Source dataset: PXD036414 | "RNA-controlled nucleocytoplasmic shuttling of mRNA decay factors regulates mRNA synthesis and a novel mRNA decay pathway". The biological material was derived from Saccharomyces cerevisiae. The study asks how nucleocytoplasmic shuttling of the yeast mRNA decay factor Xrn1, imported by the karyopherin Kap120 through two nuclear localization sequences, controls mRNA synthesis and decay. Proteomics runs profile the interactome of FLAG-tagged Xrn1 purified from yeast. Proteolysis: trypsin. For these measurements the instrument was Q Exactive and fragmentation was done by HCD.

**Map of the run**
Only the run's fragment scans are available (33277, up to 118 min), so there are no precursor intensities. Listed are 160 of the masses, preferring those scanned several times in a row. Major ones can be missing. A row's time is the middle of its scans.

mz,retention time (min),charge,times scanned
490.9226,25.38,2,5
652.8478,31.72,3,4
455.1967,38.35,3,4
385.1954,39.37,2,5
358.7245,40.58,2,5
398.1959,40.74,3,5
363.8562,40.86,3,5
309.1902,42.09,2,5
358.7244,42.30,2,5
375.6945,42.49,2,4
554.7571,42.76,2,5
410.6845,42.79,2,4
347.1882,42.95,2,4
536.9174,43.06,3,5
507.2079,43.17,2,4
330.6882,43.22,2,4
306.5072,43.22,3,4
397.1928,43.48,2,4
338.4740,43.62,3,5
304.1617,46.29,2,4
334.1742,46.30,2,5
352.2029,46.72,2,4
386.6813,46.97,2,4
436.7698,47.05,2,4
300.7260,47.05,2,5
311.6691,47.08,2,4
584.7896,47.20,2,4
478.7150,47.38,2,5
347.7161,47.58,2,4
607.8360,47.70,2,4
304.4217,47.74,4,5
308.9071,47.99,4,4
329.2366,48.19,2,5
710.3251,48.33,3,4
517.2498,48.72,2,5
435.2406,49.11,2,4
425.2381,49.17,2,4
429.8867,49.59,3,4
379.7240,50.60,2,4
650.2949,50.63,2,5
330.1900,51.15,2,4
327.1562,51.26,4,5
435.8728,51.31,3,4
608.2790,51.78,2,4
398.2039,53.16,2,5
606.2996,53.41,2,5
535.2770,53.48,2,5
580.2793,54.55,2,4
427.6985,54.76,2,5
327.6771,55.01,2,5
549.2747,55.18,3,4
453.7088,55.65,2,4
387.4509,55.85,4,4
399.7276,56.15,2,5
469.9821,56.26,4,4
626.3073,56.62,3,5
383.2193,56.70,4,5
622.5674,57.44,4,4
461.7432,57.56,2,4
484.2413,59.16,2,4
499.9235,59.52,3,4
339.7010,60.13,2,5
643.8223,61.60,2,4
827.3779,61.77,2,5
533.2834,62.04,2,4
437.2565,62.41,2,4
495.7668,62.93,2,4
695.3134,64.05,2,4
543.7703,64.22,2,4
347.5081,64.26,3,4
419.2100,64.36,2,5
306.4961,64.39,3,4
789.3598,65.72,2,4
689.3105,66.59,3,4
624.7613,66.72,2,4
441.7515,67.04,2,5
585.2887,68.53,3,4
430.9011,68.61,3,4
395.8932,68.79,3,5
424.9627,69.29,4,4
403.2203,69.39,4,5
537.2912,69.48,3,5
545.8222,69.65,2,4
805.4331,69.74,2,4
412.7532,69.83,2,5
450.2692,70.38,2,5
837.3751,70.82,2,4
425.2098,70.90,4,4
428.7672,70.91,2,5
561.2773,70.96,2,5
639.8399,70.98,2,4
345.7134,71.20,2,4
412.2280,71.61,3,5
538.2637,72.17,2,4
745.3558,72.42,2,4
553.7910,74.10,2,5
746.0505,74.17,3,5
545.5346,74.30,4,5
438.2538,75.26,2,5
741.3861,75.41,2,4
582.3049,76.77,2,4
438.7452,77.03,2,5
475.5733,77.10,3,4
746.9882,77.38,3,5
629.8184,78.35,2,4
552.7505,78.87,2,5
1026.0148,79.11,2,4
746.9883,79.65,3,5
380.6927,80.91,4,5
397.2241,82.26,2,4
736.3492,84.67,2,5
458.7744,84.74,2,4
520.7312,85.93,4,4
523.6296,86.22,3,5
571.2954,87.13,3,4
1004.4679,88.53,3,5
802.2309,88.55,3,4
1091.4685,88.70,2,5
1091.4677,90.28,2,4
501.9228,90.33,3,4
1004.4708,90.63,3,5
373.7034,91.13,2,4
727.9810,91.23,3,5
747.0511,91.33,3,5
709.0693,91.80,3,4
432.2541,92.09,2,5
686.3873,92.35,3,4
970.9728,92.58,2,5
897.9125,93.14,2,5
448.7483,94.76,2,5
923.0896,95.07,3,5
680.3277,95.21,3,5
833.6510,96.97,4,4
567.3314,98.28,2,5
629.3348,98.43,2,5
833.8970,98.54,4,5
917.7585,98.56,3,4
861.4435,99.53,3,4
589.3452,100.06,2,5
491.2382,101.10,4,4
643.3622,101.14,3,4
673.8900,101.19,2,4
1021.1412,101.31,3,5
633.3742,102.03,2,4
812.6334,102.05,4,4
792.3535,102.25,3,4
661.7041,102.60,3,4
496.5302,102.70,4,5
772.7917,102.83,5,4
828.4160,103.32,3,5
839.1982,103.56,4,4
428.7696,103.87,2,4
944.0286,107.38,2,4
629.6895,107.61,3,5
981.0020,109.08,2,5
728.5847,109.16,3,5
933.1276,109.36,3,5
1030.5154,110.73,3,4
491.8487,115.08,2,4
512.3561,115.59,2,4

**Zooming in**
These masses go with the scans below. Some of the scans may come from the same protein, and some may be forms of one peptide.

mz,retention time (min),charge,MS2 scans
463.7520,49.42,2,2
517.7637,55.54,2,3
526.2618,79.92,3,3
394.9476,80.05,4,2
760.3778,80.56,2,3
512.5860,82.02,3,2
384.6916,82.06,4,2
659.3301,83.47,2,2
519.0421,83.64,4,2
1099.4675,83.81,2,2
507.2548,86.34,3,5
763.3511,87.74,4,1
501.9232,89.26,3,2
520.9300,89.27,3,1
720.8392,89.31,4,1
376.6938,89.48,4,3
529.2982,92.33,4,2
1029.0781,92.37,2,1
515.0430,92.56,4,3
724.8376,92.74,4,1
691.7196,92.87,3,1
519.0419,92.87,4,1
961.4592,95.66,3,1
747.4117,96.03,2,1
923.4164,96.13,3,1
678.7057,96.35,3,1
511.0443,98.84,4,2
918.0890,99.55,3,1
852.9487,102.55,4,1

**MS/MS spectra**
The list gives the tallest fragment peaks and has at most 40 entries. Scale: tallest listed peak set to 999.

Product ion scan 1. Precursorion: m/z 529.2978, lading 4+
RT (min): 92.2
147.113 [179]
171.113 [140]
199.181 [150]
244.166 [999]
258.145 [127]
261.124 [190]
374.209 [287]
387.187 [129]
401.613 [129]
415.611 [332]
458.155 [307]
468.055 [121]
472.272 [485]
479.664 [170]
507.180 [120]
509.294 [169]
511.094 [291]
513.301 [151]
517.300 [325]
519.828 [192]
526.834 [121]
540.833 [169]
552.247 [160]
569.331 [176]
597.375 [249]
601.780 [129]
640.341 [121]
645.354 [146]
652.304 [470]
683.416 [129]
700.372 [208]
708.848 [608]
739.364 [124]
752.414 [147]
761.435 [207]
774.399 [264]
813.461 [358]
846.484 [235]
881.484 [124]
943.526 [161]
Annotation: 147.11 is y1, 517.30 is y4, 645.35 is y5, 774.40 is y6, 540.83 is b9^2, 597.38 is b10^2, 258.15 is y2-H2O, 387.19 is y3-NH3, 513.30 is prec-CH4SO^4
Likeliest peptide: KLIGSIK[Carbamidomethyl]PWLM[Oxidation]EQLQEK (outside chance, 15%); else K[Carbamidomethyl]LIGSIKPWLM[Oxidation]EQLQEK (outside chance, 15%); else [Carbamidomethyl]-KLIGSIKPWLM[Oxidation]EQLQEK (outside chance, 5%); else another sequence or form (favoured, 65%)
Protein: 5'-3' exoribonuclease 1 (XRN1, P22147), if the peptide is right

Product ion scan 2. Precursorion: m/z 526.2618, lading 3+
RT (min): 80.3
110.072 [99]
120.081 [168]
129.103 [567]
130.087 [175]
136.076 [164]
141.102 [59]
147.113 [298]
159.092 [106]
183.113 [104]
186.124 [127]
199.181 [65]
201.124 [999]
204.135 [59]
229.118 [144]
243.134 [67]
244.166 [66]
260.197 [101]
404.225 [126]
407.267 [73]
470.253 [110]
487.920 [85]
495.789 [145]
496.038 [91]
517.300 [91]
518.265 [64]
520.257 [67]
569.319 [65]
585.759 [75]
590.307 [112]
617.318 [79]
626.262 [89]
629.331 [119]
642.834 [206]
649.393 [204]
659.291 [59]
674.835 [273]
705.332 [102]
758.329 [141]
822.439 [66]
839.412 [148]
Annotation: nothing assigned
Likeliest peptide: none found

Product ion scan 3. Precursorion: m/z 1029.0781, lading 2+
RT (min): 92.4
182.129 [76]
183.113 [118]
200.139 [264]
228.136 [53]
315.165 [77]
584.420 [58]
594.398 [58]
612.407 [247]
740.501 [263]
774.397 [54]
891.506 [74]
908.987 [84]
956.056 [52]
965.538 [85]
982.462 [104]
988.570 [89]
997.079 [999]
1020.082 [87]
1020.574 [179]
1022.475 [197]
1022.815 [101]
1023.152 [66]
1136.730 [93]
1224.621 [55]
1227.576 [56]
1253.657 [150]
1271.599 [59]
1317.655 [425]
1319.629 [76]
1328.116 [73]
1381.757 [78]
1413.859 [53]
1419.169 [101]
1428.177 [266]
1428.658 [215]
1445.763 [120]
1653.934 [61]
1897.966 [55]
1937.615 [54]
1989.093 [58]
Annotation: 774.40 is y6, 1317.66 is y10, 1445.76 is y11, 612.41 is b6, 740.50 is b7, 1136.73 is b10, 1653.93 is b14, 891.51 is b15^2, 1253.66 is y10-CH4SO, 1381.76 is y11-CH4SO, 594.40 is b6-H2O, 997.08 is prec-CH4SO^2, 1020.08 is prec-H2O^2, 1020.57 is prec-NH3^2
Likeliest peptide: KLIGSIKPWLM[Oxidation]EQLQEK (probable, 90%)
Protein: 5'-3' exoribonuclease 1 (XRN1, P22147)

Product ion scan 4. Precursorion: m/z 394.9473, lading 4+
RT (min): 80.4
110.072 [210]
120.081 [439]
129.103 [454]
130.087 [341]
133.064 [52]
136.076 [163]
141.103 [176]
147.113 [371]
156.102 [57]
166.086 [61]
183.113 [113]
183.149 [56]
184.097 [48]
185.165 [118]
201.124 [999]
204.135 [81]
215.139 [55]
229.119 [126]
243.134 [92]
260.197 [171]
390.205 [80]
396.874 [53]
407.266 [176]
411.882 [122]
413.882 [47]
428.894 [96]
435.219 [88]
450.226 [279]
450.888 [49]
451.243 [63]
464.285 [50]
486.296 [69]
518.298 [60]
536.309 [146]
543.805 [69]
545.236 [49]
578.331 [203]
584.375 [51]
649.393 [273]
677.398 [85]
Annotation: 147.11 is y1, 260.20 is y2, 407.27 is y3, 204.14 is y3^2, 536.31 is y4, 649.39 is y5, 451.24 is y7^2, 543.81 is y8^2, 411.88 is y9^3, 450.23 is y10^3, 229.12 is b2, 129.10 is y1-H2O, 130.09 is y1-NH3, 518.30 is y4-H2O, 201.12 is a2, 215.14 is internal-LE-CO, 243.13 is internal-LE, 390.21 is internal-LEF, 110.07 is immonium H, 120.08 is immonium F
Likeliest peptide: DLDM[Oxidation]K[Carbamidomethyl]DHLEFLK (uncertain, 50%); else DLDM[Oxidation]KDH[Carbamidomethyl]LEFLK (outside chance, 10%); else DLD[Carbamidomethyl]M[Oxidation]KDHLEFLK (outside chance, 5%); else DLDM[Oxidation]KD[Carbamidomethyl]HLEFLK (outside chance, 5%); else another sequence or form (outside chance, 30%)
Protein: 5'-3' exoribonuclease 1 (XRN1, P22147), if the peptide is right

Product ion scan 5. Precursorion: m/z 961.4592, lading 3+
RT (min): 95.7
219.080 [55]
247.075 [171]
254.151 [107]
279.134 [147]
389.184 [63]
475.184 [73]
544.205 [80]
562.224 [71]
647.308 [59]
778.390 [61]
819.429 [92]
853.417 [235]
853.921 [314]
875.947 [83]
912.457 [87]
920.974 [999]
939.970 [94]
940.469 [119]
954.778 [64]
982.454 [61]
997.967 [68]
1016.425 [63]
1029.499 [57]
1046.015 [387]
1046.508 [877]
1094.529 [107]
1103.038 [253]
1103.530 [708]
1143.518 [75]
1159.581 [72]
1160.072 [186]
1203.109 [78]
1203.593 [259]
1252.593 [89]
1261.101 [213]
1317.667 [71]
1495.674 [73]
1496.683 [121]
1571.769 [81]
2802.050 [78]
Annotation: 875.95 is y14^2, 940.47 is y15^2, 1046.51 is y17^2, 1103.53 is y18^2, 1160.07 is y19^2, 1203.59 is y20^2, 1261.10 is y21^2, 247.08 is b2, 475.18 is b4, 562.22 is b5, 1094.53 is y18-H2O^2, 1252.59 is y21-NH3^2, 544.21 is b5-H2O, 219.08 is a2, 954.78 is prec-H2O^3
Likeliest peptide: MDLDSINPDETEEEFQN[Deamidated]RVNSIRK selected as M+2 (uncertain, 50%); else MDLDSINPDETEEEFQNRVN[Deamidated]SIRK selected as M+2 (outside chance, 25%); else MDLDSINPDETEEEFQ[Deamidated]NRVNSIRK selected as M+2 (outside chance, 15%)
Protein: 5'-3' exoribonuclease 1 (XRN1, P22147)

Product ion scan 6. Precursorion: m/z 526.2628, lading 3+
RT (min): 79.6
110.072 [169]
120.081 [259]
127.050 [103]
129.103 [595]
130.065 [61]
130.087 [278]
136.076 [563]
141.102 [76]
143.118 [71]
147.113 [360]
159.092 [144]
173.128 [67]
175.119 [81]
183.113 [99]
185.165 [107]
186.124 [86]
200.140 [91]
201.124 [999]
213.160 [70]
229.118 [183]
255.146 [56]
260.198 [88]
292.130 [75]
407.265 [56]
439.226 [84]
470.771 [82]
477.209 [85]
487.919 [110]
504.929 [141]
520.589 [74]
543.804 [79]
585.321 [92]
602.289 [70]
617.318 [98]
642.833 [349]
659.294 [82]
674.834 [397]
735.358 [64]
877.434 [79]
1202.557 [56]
Annotation: 147.11 is y1, 260.20 is y2, 407.27 is y3, 543.80 is y8^2, 617.32 is y9^2, 674.83 is y10^2, 487.92 is y11^3, 229.12 is b2, 659.29 is b10^2, 129.10 is y1-H2O, 130.09 is y1-NH3, 585.32 is y9-CH4SO^2, 642.83 is y10-CH4SO^2, 201.12 is a2, 504.93 is prec-CH4SO^3, 520.59 is prec-NH3^3, 110.07 is immonium H, 120.08 is immonium F
Likeliest peptide: DLDM[Oxidation]KDH[Carbamidomethyl]LEFLK (outside chance, 25%); else DLDM[Oxidation]K[Carbamidomethyl]DHLEFLK (outside chance, 25%); else DLDM[Oxidation]KD[Carbamidomethyl]HLEFLK (outside chance, 15%); else DLDM[Oxidation]KDHLE[Carbamidomethyl]FLK (outside chance, 10%); else another sequence or form (outside chance, 25%)
Protein: 5'-3' exoribonuclease 1 (XRN1, P22147), if the peptide is right

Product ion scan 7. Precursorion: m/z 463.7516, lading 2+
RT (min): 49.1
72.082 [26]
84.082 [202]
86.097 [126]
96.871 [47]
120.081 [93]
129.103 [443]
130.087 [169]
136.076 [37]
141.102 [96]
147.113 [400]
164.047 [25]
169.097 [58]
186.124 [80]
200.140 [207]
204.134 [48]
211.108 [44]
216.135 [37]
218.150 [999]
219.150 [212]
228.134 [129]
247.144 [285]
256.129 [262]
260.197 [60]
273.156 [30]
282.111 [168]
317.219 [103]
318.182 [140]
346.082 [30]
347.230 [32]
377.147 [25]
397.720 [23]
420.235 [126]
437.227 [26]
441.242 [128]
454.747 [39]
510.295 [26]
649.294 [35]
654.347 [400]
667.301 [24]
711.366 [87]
Annotation: nothing assigned
Likeliest peptide: unassigned

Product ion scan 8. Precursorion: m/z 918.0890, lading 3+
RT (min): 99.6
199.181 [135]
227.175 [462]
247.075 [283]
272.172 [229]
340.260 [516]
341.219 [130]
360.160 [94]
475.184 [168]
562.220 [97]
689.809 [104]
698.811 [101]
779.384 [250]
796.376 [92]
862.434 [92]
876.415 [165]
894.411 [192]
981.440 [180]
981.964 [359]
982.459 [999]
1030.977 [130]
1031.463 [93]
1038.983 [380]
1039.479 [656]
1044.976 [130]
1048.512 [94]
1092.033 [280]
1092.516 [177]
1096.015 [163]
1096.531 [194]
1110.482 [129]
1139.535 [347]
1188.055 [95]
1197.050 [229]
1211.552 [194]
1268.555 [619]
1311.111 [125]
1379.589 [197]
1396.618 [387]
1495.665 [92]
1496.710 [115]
Annotation: 876.42 is y14^2, 982.46 is y16^2, 1039.48 is y17^2, 1096.02 is y18^2, 1139.54 is y19^2, 1197.05 is y20^2, 1311.11 is y22^2, 247.08 is b2, 360.16 is b3, 475.18 is b4, 562.22 is b5, 1030.98 is y17-NH3^2, 1188.06 is y20-H2O^2
Likeliest peptide: MDLDSINPDETEEEFQN[Deamidated]RVNSIR (uncertain, 45%); else MDLDSINPDETEEEFQNRVN[Deamidated]SIR (outside chance, 20%); else MDLDSINPDETEEEFQ[Deamidated]NRVNSIR (outside chance, 20%); else another sequence or form (outside chance, 15%)
Protein: 5'-3' exoribonuclease 1 (XRN1, P22147)

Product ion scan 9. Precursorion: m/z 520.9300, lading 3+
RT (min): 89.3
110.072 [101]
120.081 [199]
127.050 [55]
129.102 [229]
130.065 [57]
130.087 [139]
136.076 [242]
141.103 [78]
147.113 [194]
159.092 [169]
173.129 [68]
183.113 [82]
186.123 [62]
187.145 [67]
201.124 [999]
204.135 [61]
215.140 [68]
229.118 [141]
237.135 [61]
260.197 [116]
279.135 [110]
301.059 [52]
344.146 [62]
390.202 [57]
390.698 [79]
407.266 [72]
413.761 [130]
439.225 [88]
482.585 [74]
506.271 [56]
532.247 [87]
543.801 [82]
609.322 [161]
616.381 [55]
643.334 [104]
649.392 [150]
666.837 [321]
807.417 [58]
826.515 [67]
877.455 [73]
Annotation: 147.11 is y1, 260.20 is y2, 407.27 is y3, 204.14 is y3^2, 649.39 is y5, 543.80 is y8^2, 609.32 is y9^2, 666.84 is y10^2, 482.59 is y11^3, 229.12 is b2, 344.15 is b3, 129.10 is y1-H2O, 130.09 is y1-NH3, 201.12 is a2, 390.20 is internal-LEF, 110.07 is immonium H, 120.08 is immonium F
Likeliest peptide: DLDMKDH[Carbamidomethyl]LEFLK (outside chance, 30%); else DLDMK[Carbamidomethyl]DHLEFLK (outside chance, 25%); else DLDMKD[Carbamidomethyl]HLEFLK (outside chance, 15%); else another sequence or form (outside chance, 30%)
Protein: 5'-3' exoribonuclease 1 (XRN1, P22147), if the peptide is right

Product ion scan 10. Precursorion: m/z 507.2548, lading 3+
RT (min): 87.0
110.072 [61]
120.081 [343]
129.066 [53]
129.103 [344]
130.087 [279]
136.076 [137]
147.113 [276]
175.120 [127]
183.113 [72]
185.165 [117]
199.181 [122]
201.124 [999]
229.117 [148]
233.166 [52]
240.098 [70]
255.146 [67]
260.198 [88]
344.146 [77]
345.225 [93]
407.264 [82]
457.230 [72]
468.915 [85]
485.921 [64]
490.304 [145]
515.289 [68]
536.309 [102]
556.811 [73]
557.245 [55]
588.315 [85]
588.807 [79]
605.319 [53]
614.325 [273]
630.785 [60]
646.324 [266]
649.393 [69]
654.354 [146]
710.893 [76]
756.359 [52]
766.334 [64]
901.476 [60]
Annotation: 147.11 is y1, 260.20 is y2, 407.26 is y3, 536.31 is y4, 649.39 is y5, 901.48 is y7, 515.29 is y8^2, 588.81 is y9^2, 646.32 is y10^2, 468.92 is y11^3, 229.12 is b2, 344.15 is b3, 557.25 is b9^2, 630.79 is b10^2, 129.10 is y1-H2O, 130.09 is y1-NH3, 556.81 is y9-CH4SO^2, 614.33 is y10-CH4SO^2, 201.12 is a2, 485.92 is prec-CH4SO^3, 110.07 is immonium H, 120.08 is immonium F
Likeliest peptide: DLDM[Oxidation]KDHLEFLK (secure, 99%)
Protein: 5'-3' exoribonuclease 1 (XRN1, P22147)

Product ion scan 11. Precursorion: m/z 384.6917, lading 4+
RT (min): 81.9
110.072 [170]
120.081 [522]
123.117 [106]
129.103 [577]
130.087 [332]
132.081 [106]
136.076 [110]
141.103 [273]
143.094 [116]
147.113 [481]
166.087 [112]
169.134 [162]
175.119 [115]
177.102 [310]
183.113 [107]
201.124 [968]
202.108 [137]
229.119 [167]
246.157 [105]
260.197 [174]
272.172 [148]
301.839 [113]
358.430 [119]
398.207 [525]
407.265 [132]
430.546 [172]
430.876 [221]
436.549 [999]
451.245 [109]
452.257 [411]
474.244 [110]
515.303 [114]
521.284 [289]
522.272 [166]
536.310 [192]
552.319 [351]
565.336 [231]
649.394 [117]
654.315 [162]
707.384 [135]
Compared with scan 10, this peptide measures about 16.00 Da heavier. Shared peaks include scan 10's b2, y1, y2, y3, y4 and y5. Moved by the same mass, divided by the ion's charge: that scan's y10^2 to 654.32, y11^3 to 474.24.
Annotation: 147.11 is y1, 260.20 is y2, 407.27 is y3, 536.31 is y4, 649.39 is y5, 451.25 is y7^2, 398.21 is y9^3, 654.32 is y10^2, 436.55 is y10^3, 474.24 is y11^3, 229.12 is b2, 129.10 is y1-H2O, 130.09 is y1-NH3, 201.12 is a2, 110.07 is immonium H, 120.08 is immonium F
Likeliest peptide: DLDM[Dioxidation]KDHLEFLK (probable, 85%); else another sequence or form (outside chance, 15%)
Protein: 5'-3' exoribonuclease 1 (XRN1, P22147)

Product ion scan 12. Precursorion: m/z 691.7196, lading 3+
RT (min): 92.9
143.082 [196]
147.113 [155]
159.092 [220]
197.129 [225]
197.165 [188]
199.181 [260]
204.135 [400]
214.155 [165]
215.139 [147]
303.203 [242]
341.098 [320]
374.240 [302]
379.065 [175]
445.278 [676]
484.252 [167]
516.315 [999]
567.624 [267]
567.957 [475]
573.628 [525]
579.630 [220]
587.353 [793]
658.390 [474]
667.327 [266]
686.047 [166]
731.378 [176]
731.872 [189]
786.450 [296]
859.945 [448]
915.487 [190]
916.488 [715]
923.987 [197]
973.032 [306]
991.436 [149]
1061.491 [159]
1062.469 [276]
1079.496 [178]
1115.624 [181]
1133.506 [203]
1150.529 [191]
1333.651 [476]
Annotation: 147.11 is y1, 1333.65 is y10, 667.33 is y10^2, 731.38 is y11^2, 859.95 is y14^2, 916.49 is y15^2, 973.03 is y16^2, 686.05 is prec-NH3^3, 159.09 is immonium W
Likeliest peptide: KLIGSIKPWLM[Dioxidation]EQLQEK (outside chance, 35%); else another sequence or form (favoured, 65%)
Protein: 5'-3' exoribonuclease 1 (XRN1, P22147), if the peptide is right

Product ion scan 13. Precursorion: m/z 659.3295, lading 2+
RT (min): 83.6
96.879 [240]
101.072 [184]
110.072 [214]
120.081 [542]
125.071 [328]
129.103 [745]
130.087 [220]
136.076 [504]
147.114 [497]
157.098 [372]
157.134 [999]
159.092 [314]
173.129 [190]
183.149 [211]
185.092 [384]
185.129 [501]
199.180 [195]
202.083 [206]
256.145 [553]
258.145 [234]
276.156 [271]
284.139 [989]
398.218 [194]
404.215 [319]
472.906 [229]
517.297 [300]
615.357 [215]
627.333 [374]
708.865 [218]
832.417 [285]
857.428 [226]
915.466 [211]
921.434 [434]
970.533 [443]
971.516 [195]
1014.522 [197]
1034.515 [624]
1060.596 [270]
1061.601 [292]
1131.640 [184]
Annotation: 147.11 is y1, 276.16 is y2, 404.22 is y3, 517.30 is y4, 921.43 is y7, 1034.52 is y8, 284.14 is b2, 129.10 is y1-H2O, 130.09 is y1-NH3, 258.15 is y2-H2O, 256.15 is a2, 627.33 is prec-CH4SO^2, 101.07 is immonium Q, 159.09 is immonium W
Likeliest peptide: PWLM[Oxidation]EQLQEK (secure, 99%)
Protein: 5'-3' exoribonuclease 1 (XRN1, P22147)

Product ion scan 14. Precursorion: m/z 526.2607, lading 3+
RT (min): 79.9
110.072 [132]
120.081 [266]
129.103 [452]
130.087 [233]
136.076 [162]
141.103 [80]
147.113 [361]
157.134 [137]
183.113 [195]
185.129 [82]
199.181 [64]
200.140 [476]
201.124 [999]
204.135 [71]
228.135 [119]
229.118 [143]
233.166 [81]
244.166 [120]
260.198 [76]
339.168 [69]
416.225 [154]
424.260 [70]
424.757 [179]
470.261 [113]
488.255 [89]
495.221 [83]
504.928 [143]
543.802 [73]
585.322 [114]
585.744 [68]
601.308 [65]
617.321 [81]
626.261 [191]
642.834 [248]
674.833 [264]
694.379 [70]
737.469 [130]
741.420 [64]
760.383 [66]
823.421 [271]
Annotation: 147.11 is y1, 260.20 is y2, 204.14 is y3^2, 543.80 is y8^2, 617.32 is y9^2, 674.83 is y10^2, 229.12 is b2, 129.10 is y1-H2O, 130.09 is y1-NH3, 585.32 is y9-CH4SO^2, 642.83 is y10-CH4SO^2, 201.12 is a2, 504.93 is prec-CH4SO^3, 110.07 is immonium H, 120.08 is immonium F
Likeliest peptide: DLDM[Oxidation]KDH[Carbamidomethyl]LEFLK (outside chance, 25%); else DLDM[Oxidation]K[Carbamidomethyl]DHLEFLK (outside chance, 25%); else DLDM[Oxidation]KD[Carbamidomethyl]HLEFLK (outside chance, 15%); else DLDM[Oxidation]KDHLE[Carbamidomethyl]FLK (outside chance, 10%); else another sequence or form (outside chance, 25%)
Protein: 5'-3' exoribonuclease 1 (XRN1, P22147), if the peptide is right

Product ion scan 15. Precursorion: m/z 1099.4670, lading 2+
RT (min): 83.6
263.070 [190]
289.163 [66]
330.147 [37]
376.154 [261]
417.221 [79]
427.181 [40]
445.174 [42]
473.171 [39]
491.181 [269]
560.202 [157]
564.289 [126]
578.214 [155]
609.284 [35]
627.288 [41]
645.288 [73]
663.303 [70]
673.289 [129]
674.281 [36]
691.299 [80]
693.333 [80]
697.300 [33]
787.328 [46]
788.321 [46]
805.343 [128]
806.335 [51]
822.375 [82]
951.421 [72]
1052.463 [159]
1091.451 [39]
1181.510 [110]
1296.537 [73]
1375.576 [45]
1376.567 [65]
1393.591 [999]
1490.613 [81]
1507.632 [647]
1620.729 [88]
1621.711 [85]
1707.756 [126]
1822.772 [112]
Annotation: 289.16 is y2, 417.22 is y3, 564.29 is y4, 693.33 is y5, 822.38 is y6, 951.42 is y7, 1052.46 is y8, 1181.51 is y9, 1296.54 is y10, 1393.59 is y11, 697.30 is y11^2, 1507.63 is y12, 1620.73 is y13, 1707.76 is y14, 1822.77 is y15, 263.07 is b2, 376.15 is b3, 491.18 is b4, 578.21 is b5, 691.30 is b6, 805.34 is b7, 1376.57 is b12, 1375.58 is y11-H2O, 1490.61 is y12-NH3, 427.18 is b4-CH4SO, 473.17 is b4-H2O, 560.20 is b5-H2O, 673.29 is b6-H2O, 787.33 is b7-H2O, 788.32 is b7-NH3, 663.30 is a6
Likeliest peptide: M[Oxidation]DLDSINPDETEEEFQNR (secure, 99%)
Protein: 5'-3' exoribonuclease 1 (XRN1, P22147)

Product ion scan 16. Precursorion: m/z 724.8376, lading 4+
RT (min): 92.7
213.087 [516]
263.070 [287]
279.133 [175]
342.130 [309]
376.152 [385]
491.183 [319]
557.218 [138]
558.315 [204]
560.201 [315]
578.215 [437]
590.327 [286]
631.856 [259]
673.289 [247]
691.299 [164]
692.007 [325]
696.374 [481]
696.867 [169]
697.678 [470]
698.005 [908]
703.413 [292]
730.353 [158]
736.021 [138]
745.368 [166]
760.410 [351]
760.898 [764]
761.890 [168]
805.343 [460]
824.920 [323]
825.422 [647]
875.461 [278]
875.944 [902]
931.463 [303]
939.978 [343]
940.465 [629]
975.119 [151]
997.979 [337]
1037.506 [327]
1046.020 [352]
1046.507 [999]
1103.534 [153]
Annotation: 558.32 is y9^2, 631.86 is y10^2, 696.37 is y11^2, 760.90 is y12^2, 825.42 is y13^2, 875.94 is y14^2, 940.47 is y15^2, 997.98 is y16^2, 1046.51 is y17^2, 698.01 is y17^3, 1103.53 is y18^2, 736.02 is y18^3, 263.07 is b2, 376.15 is b3, 491.18 is b4, 578.22 is b5, 691.30 is b6, 805.34 is b7, 931.46 is y15-H2O^2, 1037.51 is y17-H2O^2, 560.20 is b5-H2O, 673.29 is b6-H2O, 213.09 is internal-PD, 342.13 is internal-PDE
Likeliest peptide: M[Oxidation]DLDSINPDETEEEFQN[Deamidated]RVNSIRK (uncertain, 50%); else M[Oxidation]DLDSINPDETEEEFQNRVN[Deamidated]SIRK (outside chance, 25%); else M[Oxidation]DLDSINPDETEEEFQ[Deamidated]NRVNSIRK (outside chance, 20%)
Protein: 5'-3' exoribonuclease 1 (XRN1, P22147)

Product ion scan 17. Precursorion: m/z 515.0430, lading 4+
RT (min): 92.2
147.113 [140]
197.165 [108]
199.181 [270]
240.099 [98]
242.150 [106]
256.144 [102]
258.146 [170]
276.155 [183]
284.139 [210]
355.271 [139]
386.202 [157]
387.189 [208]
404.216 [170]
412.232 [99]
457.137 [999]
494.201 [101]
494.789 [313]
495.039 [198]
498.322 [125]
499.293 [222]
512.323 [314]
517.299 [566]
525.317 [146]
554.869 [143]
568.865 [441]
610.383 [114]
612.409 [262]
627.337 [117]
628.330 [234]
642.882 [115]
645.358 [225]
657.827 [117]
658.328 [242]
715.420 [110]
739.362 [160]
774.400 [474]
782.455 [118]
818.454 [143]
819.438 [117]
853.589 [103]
Relative to scan 13, the neutral mass is about 739.50 Da heavier. The peaks in common include scan 13's y1, y2, y3 and y4.
Annotation: 147.11 is y1, 276.16 is y2, 404.22 is y3, 517.30 is y4, 645.36 is y5, 774.40 is y6, 355.27 is b3, 612.41 is b6, 512.32 is b9^2, 568.87 is b10^2, 258.15 is y2-H2O, 386.20 is y3-H2O, 387.19 is y3-NH3, 499.29 is y4-H2O, 628.33 is y5-NH3, 242.15 is internal-QL, 256.14 is internal-PW-CO, 284.14 is internal-PW, 412.23 is internal-KPW, 525.32 is internal-IKPW
Likeliest peptide: KLIGSIKPWLM[Oxidation]EQLQEK (secure, 99%)
Protein: 5'-3' exoribonuclease 1 (XRN1, P22147)

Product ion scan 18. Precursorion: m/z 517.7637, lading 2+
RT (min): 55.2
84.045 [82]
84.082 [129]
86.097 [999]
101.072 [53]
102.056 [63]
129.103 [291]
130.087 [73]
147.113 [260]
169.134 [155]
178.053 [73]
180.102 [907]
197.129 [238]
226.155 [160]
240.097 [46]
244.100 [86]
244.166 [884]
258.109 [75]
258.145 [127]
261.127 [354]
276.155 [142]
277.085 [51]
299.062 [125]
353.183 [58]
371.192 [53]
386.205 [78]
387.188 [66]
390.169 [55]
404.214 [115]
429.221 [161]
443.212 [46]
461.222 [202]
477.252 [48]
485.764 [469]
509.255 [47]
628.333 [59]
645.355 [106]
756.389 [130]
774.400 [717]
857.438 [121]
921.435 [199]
Relative to scan 13, this peptide measures about 283.13 Da lighter. Shared peaks include that scan's y1, y2, y3 and y7.
Annotation: 147.11 is y1, 276.16 is y2, 404.21 is y3, 645.36 is y5, 774.40 is y6, 921.44 is y7, 461.22 is y7^2, 261.13 is b2, 390.17 is b3, 129.10 is y1-H2O, 130.09 is y1-NH3, 258.15 is y2-H2O, 386.21 is y3-H2O, 387.19 is y3-NH3, 628.33 is y5-NH3, 756.39 is y6-H2O, 857.44 is y7-CH4SO, 429.22 is y7-CH4SO^2, 197.13 is b2-CH4SO, 485.76 is prec-CH4SO^2, 509.26 is prec-NH3^2, 240.10 is internal-EQ-H2O, 258.11 is internal-EQ, 277.09 is internal-M[Oxidation]E, 353.18 is internal-EQL-H2O, 371.19 is internal-EQL, 84.05 is immonium E-H2O, 84.08 is immonium K-NH3, 86.10 is immonium L/I, 101.07 is immonium Q, 102.06 is immonium E
Likeliest peptide: LM[Oxidation]EQLQEK (secure, 99%)
Protein: 5'-3' exoribonuclease 1 (XRN1, P22147)

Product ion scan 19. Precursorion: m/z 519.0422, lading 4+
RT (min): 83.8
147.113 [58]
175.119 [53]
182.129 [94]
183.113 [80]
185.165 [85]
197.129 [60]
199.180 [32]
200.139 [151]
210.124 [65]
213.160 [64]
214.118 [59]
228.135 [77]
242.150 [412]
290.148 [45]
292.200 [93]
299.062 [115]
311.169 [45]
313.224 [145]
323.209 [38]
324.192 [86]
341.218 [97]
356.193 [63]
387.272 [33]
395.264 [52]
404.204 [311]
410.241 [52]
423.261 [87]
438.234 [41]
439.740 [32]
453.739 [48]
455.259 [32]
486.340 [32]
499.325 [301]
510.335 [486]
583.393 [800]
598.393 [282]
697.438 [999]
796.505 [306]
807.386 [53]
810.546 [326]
Annotation: 147.11 is y1, 499.33 is y9^2, 242.15 is b2, 341.22 is b3, 455.26 is b5, 323.21 is b3-H2O, 324.19 is b3-NH3, 438.23 is b5-NH3, 313.22 is a3
Likeliest peptide: IQVGGGTTTTC[Carbamidomethyl]PALQISKIK (uncertain, 45%); else another sequence or form (uncertain, 55%)

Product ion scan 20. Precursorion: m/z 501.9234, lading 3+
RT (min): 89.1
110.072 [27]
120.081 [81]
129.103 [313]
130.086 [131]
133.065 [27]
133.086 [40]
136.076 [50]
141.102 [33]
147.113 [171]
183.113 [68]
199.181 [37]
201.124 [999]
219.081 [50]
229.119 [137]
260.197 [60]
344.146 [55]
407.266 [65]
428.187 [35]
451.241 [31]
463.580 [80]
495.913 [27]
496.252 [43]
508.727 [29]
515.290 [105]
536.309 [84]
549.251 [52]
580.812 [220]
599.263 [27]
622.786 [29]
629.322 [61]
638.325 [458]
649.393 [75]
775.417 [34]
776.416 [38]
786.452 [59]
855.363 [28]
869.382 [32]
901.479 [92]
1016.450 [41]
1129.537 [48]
Compared with scan 10, the neutral mass is about 15.99 Da lighter. The peaks in common include scan 10's b3, y1, y2, y3, y4, y5, y7 and y8^2. Moved by the same mass, divided by the ion's charge: scan 10's b9^2 to 549.25, b10^2 to 622.79, y9^2 to 580.81, y10^2 to 638.33, y11^3 to 463.58.
Annotation: 147.11 is y1, 260.20 is y2, 407.27 is y3, 536.31 is y4, 649.39 is y5, 786.45 is y6, 901.48 is y7, 451.24 is y7^2, 515.29 is y8^2, 580.81 is y9^2, 638.33 is y10^2, 463.58 is y11^3, 229.12 is b2, 344.15 is b3, 855.36 is b7, 428.19 is b7^2, 549.25 is b9^2, 622.79 is b10^2, 129.10 is y1-H2O, 130.09 is y1-NH3, 629.32 is y10-H2O^2, 201.12 is a2, 496.25 is prec-NH3^3, 110.07 is immonium H, 120.08 is immonium F
Likeliest peptide: DLDMKDHLEFLK (secure, 99%)
Protein: 5'-3' exoribonuclease 1 (XRN1, P22147)

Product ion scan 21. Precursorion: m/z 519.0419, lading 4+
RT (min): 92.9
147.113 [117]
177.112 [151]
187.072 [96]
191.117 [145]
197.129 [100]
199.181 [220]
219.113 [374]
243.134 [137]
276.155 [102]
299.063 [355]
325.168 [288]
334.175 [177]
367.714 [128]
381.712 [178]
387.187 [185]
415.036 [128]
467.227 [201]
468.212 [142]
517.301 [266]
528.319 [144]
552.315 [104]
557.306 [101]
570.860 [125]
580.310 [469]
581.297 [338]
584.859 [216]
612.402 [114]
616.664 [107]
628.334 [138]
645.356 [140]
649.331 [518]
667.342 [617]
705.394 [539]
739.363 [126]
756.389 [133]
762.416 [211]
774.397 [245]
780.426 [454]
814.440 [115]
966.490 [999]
Against scan 17, this peptide measures about 16.00 Da heavier. Recurring here: that scan's b6, y1, y2, y4, y5 and y6.
Annotation: 147.11 is y1, 276.16 is y2, 517.30 is y4, 645.36 is y5, 774.40 is y6, 612.40 is b6, 528.32 is b9^2, 584.86 is b10^2, 387.19 is y3-NH3, 628.33 is y5-NH3, 756.39 is y6-H2O, 557.31 is internal-IKPW[Dioxidation]
Likeliest peptide: KLIGSIKPW[Dioxidation]LMEQLQEK (favoured, 80%); else another sequence or form (outside chance, 20%)
Protein: 5'-3' exoribonuclease 1 (XRN1, P22147), if the peptide is right

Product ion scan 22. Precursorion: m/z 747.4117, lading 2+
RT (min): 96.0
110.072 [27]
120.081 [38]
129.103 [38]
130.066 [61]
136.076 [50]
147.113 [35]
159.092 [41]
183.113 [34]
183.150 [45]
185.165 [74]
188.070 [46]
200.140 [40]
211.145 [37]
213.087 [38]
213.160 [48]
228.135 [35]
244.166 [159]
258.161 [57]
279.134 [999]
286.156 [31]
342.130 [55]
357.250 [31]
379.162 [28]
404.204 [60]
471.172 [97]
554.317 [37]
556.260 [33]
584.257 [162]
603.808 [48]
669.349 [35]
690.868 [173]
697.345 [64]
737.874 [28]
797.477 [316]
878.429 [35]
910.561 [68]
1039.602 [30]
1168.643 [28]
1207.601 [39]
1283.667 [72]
Annotation: 147.11 is y1, 244.17 is y2, 357.25 is y3, 797.48 is y7, 910.56 is y8, 1039.60 is y9, 1168.64 is y10, 1283.67 is y11, 690.87 is y12^2, 211.15 is b2, 584.26 is b5, 697.35 is b6, 129.10 is y1-H2O, 183.15 is a2, 556.26 is a5, 669.35 is a6, 342.13 is internal-PDE, 471.17 is internal-PDEE, 554.32 is internal-PTLEL
Likeliest peptide: LPDEEIPTLELPK (secure, 99%)
Protein: 5'-3' exoribonuclease 1 (XRN1, P22147)

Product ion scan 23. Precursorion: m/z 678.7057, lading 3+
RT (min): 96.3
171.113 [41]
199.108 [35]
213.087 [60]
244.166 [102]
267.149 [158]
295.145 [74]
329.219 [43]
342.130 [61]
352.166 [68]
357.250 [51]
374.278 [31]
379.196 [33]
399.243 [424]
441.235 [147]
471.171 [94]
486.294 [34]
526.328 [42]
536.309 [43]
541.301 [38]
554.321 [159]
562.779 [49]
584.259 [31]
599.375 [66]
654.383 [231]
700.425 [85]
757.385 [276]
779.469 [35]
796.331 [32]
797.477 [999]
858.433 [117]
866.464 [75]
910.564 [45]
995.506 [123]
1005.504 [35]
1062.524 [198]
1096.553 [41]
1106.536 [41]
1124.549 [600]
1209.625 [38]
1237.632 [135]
Against scan 22, the neutral mass is about 540.29 Da heavier. Shared peaks include that scan's y2, y3, y7 and y8. Moved by the same mass: scan 22's b5 to 1124.55 (b10 here), b6 to 1237.63 (b11 here).
Annotation: 244.17 is y2, 357.25 is y3, 486.29 is y4, 599.38 is y5, 700.43 is y6, 797.48 is y7, 399.24 is y7^2, 910.56 is y8, 329.22 is b3, 541.30 is b5, 654.38 is b6, 866.46 is b8, 995.51 is b9, 1124.55 is b10, 562.78 is b10^2, 1237.63 is b11, 779.47 is y7-H2O, 1106.54 is b10-H2O, 1096.55 is a10, 171.11 is internal-PT-CO, 199.11 is internal-PT, 213.09 is internal-PD, 342.13 is internal-PDE, 441.24 is internal-EIPT, 471.17 is internal-PDEE, 554.32 is internal-PTLEL, 584.26 is internal-PDEEI
Likeliest peptide: KLSPDLPDEEIPTLELPK (secure, 99%)
Protein: 5'-3' exoribonuclease 1 (XRN1, P22147)

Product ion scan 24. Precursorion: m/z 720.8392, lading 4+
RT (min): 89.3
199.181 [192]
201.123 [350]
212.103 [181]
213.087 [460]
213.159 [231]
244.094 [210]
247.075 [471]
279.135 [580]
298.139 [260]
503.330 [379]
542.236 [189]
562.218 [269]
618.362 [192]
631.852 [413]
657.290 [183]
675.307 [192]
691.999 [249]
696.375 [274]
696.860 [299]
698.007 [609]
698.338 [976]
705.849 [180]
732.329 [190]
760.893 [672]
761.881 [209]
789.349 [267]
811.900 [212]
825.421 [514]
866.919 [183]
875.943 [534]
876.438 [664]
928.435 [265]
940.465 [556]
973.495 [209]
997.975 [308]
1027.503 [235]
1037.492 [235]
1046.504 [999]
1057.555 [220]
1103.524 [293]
Annotation: 503.33 is y4, 618.36 is y5, 631.85 is y10^2, 696.38 is y11^2, 760.89 is y12^2, 825.42 is y13^2, 875.94 is y14^2, 940.47 is y15^2, 997.98 is y16^2, 1046.50 is y17^2, 698.01 is y17^3, 1103.52 is y18^2, 247.08 is b2, 562.22 is b5, 675.31 is b6, 789.35 is b7, 1037.49 is y17-H2O^2, 657.29 is b6-H2O, 201.12 is internal-SI, 212.10 is internal-NP, 213.09 is internal-PD, 698.34 is y17^3 iso1, 876.44 is y14^2 iso1
Likeliest peptide: MDLDSINPDETEEEFQNRVN[Deamidated]SIRK (probable, 90%); else MDLDSINPDETEEEFQN[Deamidated]RVNSIRK (outside chance, 5%)
Protein: 5'-3' exoribonuclease 1 (XRN1, P22147)

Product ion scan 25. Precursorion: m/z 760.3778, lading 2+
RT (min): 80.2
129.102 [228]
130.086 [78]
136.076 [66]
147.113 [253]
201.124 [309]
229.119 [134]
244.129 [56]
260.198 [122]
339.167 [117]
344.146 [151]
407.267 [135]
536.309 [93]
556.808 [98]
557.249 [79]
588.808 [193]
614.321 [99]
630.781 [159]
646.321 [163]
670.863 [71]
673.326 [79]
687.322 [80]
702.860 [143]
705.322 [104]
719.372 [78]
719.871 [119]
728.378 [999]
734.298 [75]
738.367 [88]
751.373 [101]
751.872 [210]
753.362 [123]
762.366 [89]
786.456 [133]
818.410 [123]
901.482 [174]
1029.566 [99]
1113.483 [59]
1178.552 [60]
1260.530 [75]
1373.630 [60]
The same neutral mass as scan 10, at another charge, but 7 min earlier. Shared peaks include scan 10's b10^2, y1, y2, y3, y4, y7, y9^2 and y10^2.
Annotation: 147.11 is y1, 260.20 is y2, 407.27 is y3, 536.31 is y4, 786.46 is y6, 901.48 is y7, 1029.57 is y8, 588.81 is y9^2, 646.32 is y10^2, 702.86 is y11^2, 229.12 is b2, 344.15 is b3, 734.30 is b6, 1113.48 is b9, 557.25 is b9^2, 630.78 is b10^2, 1373.63 is b11, 687.32 is b11^2, 129.10 is y1-H2O, 130.09 is y1-NH3, 556.81 is y9-CH4SO^2, 614.32 is y10-CH4SO^2, 670.86 is y11-CH4SO^2, 201.12 is a2, 728.38 is prec-CH4SO^2, 751.37 is prec-H2O^2, 751.87 is prec-NH3^2, 244.13 is internal-KD
Likeliest peptide: DLDM[Oxidation]KDHLEFLK (secure, 99%)
Protein: 5'-3' exoribonuclease 1 (XRN1, P22147)

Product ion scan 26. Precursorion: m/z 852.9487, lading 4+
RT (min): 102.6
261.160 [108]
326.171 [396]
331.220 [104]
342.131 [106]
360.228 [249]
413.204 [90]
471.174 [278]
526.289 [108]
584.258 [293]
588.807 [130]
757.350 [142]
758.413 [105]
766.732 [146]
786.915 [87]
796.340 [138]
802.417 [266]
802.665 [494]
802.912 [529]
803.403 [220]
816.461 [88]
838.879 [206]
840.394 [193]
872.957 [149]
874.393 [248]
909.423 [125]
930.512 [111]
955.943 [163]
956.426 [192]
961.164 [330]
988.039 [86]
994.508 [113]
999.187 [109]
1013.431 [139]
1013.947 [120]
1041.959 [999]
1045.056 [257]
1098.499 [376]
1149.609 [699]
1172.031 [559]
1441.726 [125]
Annotation: 588.81 is y9^2, 872.96 is y14^2, 1149.61 is y19^2, 766.73 is y19^3, 961.16 is y24^3, 802.42 is y27^4, 413.20 is b4, 526.29 is b5, 802.67 is y27^4 iso1, 802.91 is y27^4 iso2
Likeliest peptide: LSPDLPDEEIPTLELPKDLDM[Oxidation]KDHLEFLK selected as M+2 (uncertain, 60%); else another sequence or form (uncertain, 40%)
Protein: 5'-3' exoribonuclease 1 (XRN1, P22147), if the peptide is right

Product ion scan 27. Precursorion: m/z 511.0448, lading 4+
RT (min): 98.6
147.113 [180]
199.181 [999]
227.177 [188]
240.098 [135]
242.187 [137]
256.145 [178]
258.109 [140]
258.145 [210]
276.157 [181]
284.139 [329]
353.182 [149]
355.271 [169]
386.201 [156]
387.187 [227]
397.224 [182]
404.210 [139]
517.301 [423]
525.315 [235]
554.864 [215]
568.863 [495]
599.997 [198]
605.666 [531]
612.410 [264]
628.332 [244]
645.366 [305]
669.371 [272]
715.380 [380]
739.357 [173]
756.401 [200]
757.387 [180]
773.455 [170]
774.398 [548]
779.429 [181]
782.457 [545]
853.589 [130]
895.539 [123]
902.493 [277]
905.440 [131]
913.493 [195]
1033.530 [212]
Against scan 17, this peptide measures about 15.99 Da lighter. Shared peaks include scan 17's b6, b10^2, y1, y2, y3, y4, y5 and y6.
Annotation: 147.11 is y1, 276.16 is y2, 404.21 is y3, 517.30 is y4, 645.37 is y5, 774.40 is y6, 905.44 is y7, 715.38 is y11^2, 242.19 is b2, 355.27 is b3, 612.41 is b6, 568.86 is b10^2, 258.15 is y2-H2O, 386.20 is y3-H2O, 387.19 is y3-NH3, 628.33 is y5-NH3, 756.40 is y6-H2O, 199.18 is internal-LI-CO, 227.18 is internal-LI, 240.10 is internal-EQ-H2O, 256.15 is internal-PW-CO, 258.11 is internal-EQ, 284.14 is internal-PW, 397.22 is internal-PWL, 525.32 is internal-IKPW
Likeliest peptide: KLIGSIKPWLMEQLQEK (secure, 99%)
Protein: 5'-3' exoribonuclease 1 (XRN1, P22147)

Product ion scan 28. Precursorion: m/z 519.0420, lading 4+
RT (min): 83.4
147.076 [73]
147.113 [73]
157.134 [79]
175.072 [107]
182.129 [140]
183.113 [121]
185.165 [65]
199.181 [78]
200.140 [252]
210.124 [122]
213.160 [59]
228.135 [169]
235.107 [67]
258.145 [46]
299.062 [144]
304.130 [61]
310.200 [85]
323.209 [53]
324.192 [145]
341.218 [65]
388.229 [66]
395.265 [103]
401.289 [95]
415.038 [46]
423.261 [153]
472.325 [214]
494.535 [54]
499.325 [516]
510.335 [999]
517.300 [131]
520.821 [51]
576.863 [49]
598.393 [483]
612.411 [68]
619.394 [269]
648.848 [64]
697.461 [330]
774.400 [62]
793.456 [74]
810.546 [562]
Annotation: 147.11 is y1, 517.30 is y4, 774.40 is y6, 499.33 is b5, 612.41 is b6, 576.86 is b10^2, 258.15 is y2-H2O, 395.27 is b4-NH3
Likeliest peptide: KLIGSIKPW[Oxidation]LM[Oxidation]EQLQEK (uncertain, 40%); else another sequence or form (uncertain, 60%)
Protein: 5'-3' exoribonuclease 1 (XRN1, P22147), if the peptide is right

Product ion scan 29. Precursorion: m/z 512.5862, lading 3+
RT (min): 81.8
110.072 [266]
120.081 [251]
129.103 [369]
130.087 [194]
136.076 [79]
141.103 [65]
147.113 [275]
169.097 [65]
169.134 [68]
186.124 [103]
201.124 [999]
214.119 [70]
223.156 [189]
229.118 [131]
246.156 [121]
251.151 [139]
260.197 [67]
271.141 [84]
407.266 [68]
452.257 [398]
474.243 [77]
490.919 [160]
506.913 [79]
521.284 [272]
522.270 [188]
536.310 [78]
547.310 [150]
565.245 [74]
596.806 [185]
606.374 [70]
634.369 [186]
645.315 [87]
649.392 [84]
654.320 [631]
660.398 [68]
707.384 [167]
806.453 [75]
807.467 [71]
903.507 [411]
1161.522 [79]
Same neutral mass as scan 11, in a different charge state and at about the same time. Shared peaks include scan 11's b2, y1, y2, y3, y4, y5, y10^2 and y11^3.
Annotation: 147.11 is y1, 260.20 is y2, 407.27 is y3, 536.31 is y4, 649.39 is y5, 596.81 is y9^2, 654.32 is y10^2, 474.24 is y11^3, 229.12 is b2, 565.25 is b9^2, 129.10 is y1-H2O, 130.09 is y1-NH3, 645.32 is y10-H2O^2, 201.12 is a2, 506.91 is prec-NH3^3, 223.16 is internal-HL-CO, 251.15 is internal-HL, 110.07 is immonium H, 120.08 is immonium F
Likeliest peptide: DLDM[Dioxidation]KDHLEFLK (probable, 85%); else another sequence or form (outside chance, 15%)
Protein: 5'-3' exoribonuclease 1 (XRN1, P22147)

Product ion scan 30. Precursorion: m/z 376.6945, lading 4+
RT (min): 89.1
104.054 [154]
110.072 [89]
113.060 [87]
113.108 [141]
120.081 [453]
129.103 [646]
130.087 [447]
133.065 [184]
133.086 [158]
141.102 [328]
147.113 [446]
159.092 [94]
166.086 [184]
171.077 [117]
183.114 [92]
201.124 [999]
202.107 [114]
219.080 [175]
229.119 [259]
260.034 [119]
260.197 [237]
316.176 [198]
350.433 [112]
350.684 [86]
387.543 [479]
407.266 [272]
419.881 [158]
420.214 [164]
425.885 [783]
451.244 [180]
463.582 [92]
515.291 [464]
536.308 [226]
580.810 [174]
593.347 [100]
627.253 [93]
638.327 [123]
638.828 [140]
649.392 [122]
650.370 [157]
Same neutral mass as scan 20, in a different charge state and at about the same time. The peaks in common include that scan's y3, y4, y5, y7^2, y8^2, y9^2, y10^2 and y11^3.
Annotation: 147.11 is y1, 260.20 is y2, 407.27 is y3, 536.31 is y4, 649.39 is y5, 451.24 is y7^2, 515.29 is y8^2, 580.81 is y9^2, 387.54 is y9^3, 638.33 is y10^2, 425.89 is y10^3, 463.58 is y11^3, 229.12 is b2, 129.10 is y1-H2O, 130.09 is y1-NH3, 201.12 is a2, 104.05 is immonium M, 110.07 is immonium H, 120.08 is immonium F, 638.83 is y10^2 iso1
Likeliest peptide: DLDMKDHLEFLK (secure, 99%)
Protein: 5'-3' exoribonuclease 1 (XRN1, P22147)

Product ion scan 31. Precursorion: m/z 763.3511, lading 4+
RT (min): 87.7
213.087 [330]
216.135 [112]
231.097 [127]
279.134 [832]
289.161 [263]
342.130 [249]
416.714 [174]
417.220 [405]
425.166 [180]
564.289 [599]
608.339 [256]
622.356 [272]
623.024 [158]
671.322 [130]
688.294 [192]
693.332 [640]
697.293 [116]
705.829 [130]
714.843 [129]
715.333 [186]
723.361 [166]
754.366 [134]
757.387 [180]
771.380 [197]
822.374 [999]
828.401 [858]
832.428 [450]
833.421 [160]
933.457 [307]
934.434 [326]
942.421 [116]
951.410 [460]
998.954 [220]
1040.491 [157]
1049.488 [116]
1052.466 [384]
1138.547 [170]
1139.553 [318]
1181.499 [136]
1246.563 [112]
Annotation: 289.16 is y2, 417.22 is y3, 564.29 is y4, 693.33 is y5, 822.37 is y6, 951.41 is y7, 1052.47 is y8, 1181.50 is y9, 697.29 is y11^2, 216.14 is b2, 723.36 is b7, 671.32 is b12^2, 714.84 is b13^2, 771.38 is b14^2, 828.40 is b15^2, 934.43 is b17^2, 998.95 is b18^2, 1049.49 is b19^2, 688.29 is y11-H2O^2, 705.83 is b13-H2O^2, 1040.49 is b19-H2O^2, 213.09 is internal-PD, 231.10 is internal-ET, 342.13 is internal-PDE
Likeliest peptide: SKGSYSLKM[Oxidation]DLDSINPDETEEEFQNR selected as M+2 (secure, 99%)
Protein: 5'-3' exoribonuclease 1 (XRN1, P22147)

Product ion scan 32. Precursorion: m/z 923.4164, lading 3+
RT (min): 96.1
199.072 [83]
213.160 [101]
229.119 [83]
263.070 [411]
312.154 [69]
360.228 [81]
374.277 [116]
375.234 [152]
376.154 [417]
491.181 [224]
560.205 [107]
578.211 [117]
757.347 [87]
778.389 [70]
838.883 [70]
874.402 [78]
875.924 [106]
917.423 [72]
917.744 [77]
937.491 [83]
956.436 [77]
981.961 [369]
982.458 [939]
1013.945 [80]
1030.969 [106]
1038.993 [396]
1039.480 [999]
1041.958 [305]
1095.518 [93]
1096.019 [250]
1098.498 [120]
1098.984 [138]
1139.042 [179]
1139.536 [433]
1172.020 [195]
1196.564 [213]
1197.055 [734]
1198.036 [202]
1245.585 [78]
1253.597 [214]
Relative to scan 15, the neutral mass is about 570.31 Da heavier. Recurring here: scan 15's b2, b3, b4 and b5.
Annotation: 375.23 is y3, 875.92 is y14^2, 981.96 is y16^2, 1039.48 is y17^2, 1096.02 is y18^2, 1139.54 is y19^2, 1197.06 is y20^2, 1253.60 is y21^2, 874.40 is y22^3, 263.07 is b2, 376.15 is b3, 491.18 is b4, 578.21 is b5, 1030.97 is y17-NH3^2, 199.07 is b2-CH4SO, 312.15 is b3-CH4SO, 560.21 is b5-H2O, 917.42 is prec-H2O^3, 917.74 is prec-NH3^3, 229.12 is internal-DL
Likeliest peptide: M[Oxidation]DLDSIN[Deamidated]PDETEEEFQNRVNSIR (favoured, 70%); else M[Oxidation]DLDSINPDETEEEFQNRVN[Deamidated]SIR (outside chance, 10%); else M[Oxidation]DLDSINPDETEEEFQN[Deamidated]RVNSIR (outside chance, 5%); else another sequence or form (outside chance, 15%)
Protein: 5'-3' exoribonuclease 1 (XRN1, P22147)

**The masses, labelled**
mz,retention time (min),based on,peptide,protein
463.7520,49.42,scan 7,unlabelled,-
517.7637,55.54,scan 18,LM[Oxidation]EQLQEK,XRN1
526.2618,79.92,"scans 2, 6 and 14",DLDM[Oxidation]KDH[Carbamidomethyl]LEFLK (only a guess),"XRN1, if the peptide is right"
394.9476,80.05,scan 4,DLDM[Oxidation]K[Carbamidomethyl]DHLEFLK (only a guess),"XRN1, if the peptide is right"
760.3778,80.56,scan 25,DLDM[Oxidation]KDHLEFLK,XRN1
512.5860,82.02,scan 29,DLDM[Dioxidation]KDHLEFLK,XRN1
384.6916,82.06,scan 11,DLDM[Dioxidation]KDHLEFLK,XRN1
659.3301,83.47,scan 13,PWLM[Oxidation]EQLQEK,XRN1
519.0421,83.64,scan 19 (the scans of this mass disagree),IQVGGGTTTTC[Carbamidomethyl]PALQISKIK (only a guess),-
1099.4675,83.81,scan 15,M[Oxidation]DLDSINPDETEEEFQNR,XRN1
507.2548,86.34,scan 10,DLDM[Oxidation]KDHLEFLK,XRN1
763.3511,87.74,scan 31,SKGSYSLKM[Oxidation]DLDSINPDETEEEFQNR selected as M+2,XRN1
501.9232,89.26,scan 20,DLDMKDHLEFLK,XRN1
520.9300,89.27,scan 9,DLDMKDH[Carbamidomethyl]LEFLK (only a guess),"XRN1, if the peptide is right"
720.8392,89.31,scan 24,MDLDSINPDETEEEFQNRVN[Deamidated]SIRK (site uncertain),XRN1
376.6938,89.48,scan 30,DLDMKDHLEFLK,XRN1
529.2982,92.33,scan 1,KLIGSIK[Carbamidomethyl]PWLM[Oxidation]EQLQEK (only a guess),"XRN1, if the peptide is right"
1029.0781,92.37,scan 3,KLIGSIKPWLM[Oxidation]EQLQEK,XRN1
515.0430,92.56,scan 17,KLIGSIKPWLM[Oxidation]EQLQEK,XRN1
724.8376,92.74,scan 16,M[Oxidation]DLDSINPDETEEEFQN[Deamidated]RVNSIRK (site uncertain),XRN1
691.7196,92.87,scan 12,KLIGSIKPWLM[Dioxidation]EQLQEK (only a guess),"XRN1, if the peptide is right"
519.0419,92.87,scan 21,KLIGSIKPW[Dioxidation]LMEQLQEK (uncertain),"XRN1, if the peptide is right"
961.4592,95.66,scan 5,MDLDSINPDETEEEFQN[Deamidated]RVNSIRK selected as M+2 (uncertain),XRN1
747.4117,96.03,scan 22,LPDEEIPTLELPK,XRN1
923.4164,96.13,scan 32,M[Oxidation]DLDSIN[Deamidated]PDETEEEFQNRVNSIR (site uncertain),XRN1
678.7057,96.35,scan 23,KLSPDLPDEEIPTLELPK,XRN1
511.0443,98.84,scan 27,KLIGSIKPWLMEQLQEK,XRN1
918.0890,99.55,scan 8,MDLDSINPDETEEEFQN[Deamidated]RVNSIR (site uncertain),XRN1
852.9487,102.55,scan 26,LSPDLPDEEIPTLELPKDLDM[Oxidation]KDHLEFLK selected as M+2 (uncertain),"XRN1, if the peptide is right"

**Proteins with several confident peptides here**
- Scans 3, 5, 8, 10, 11, 13, 15, 16, 17, 18, 20, 22, 23, 24, 25, 27, 29, 30, 31 and 32: 10 peptides of 5'-3' exoribonuclease 1 (XRN1, P22147). These scans cover residues 389-434 and 449-480 of its 1528 residues. Scans 1, 4, 6, 9, 12, 14, 21, 26 and 28 may belong here too.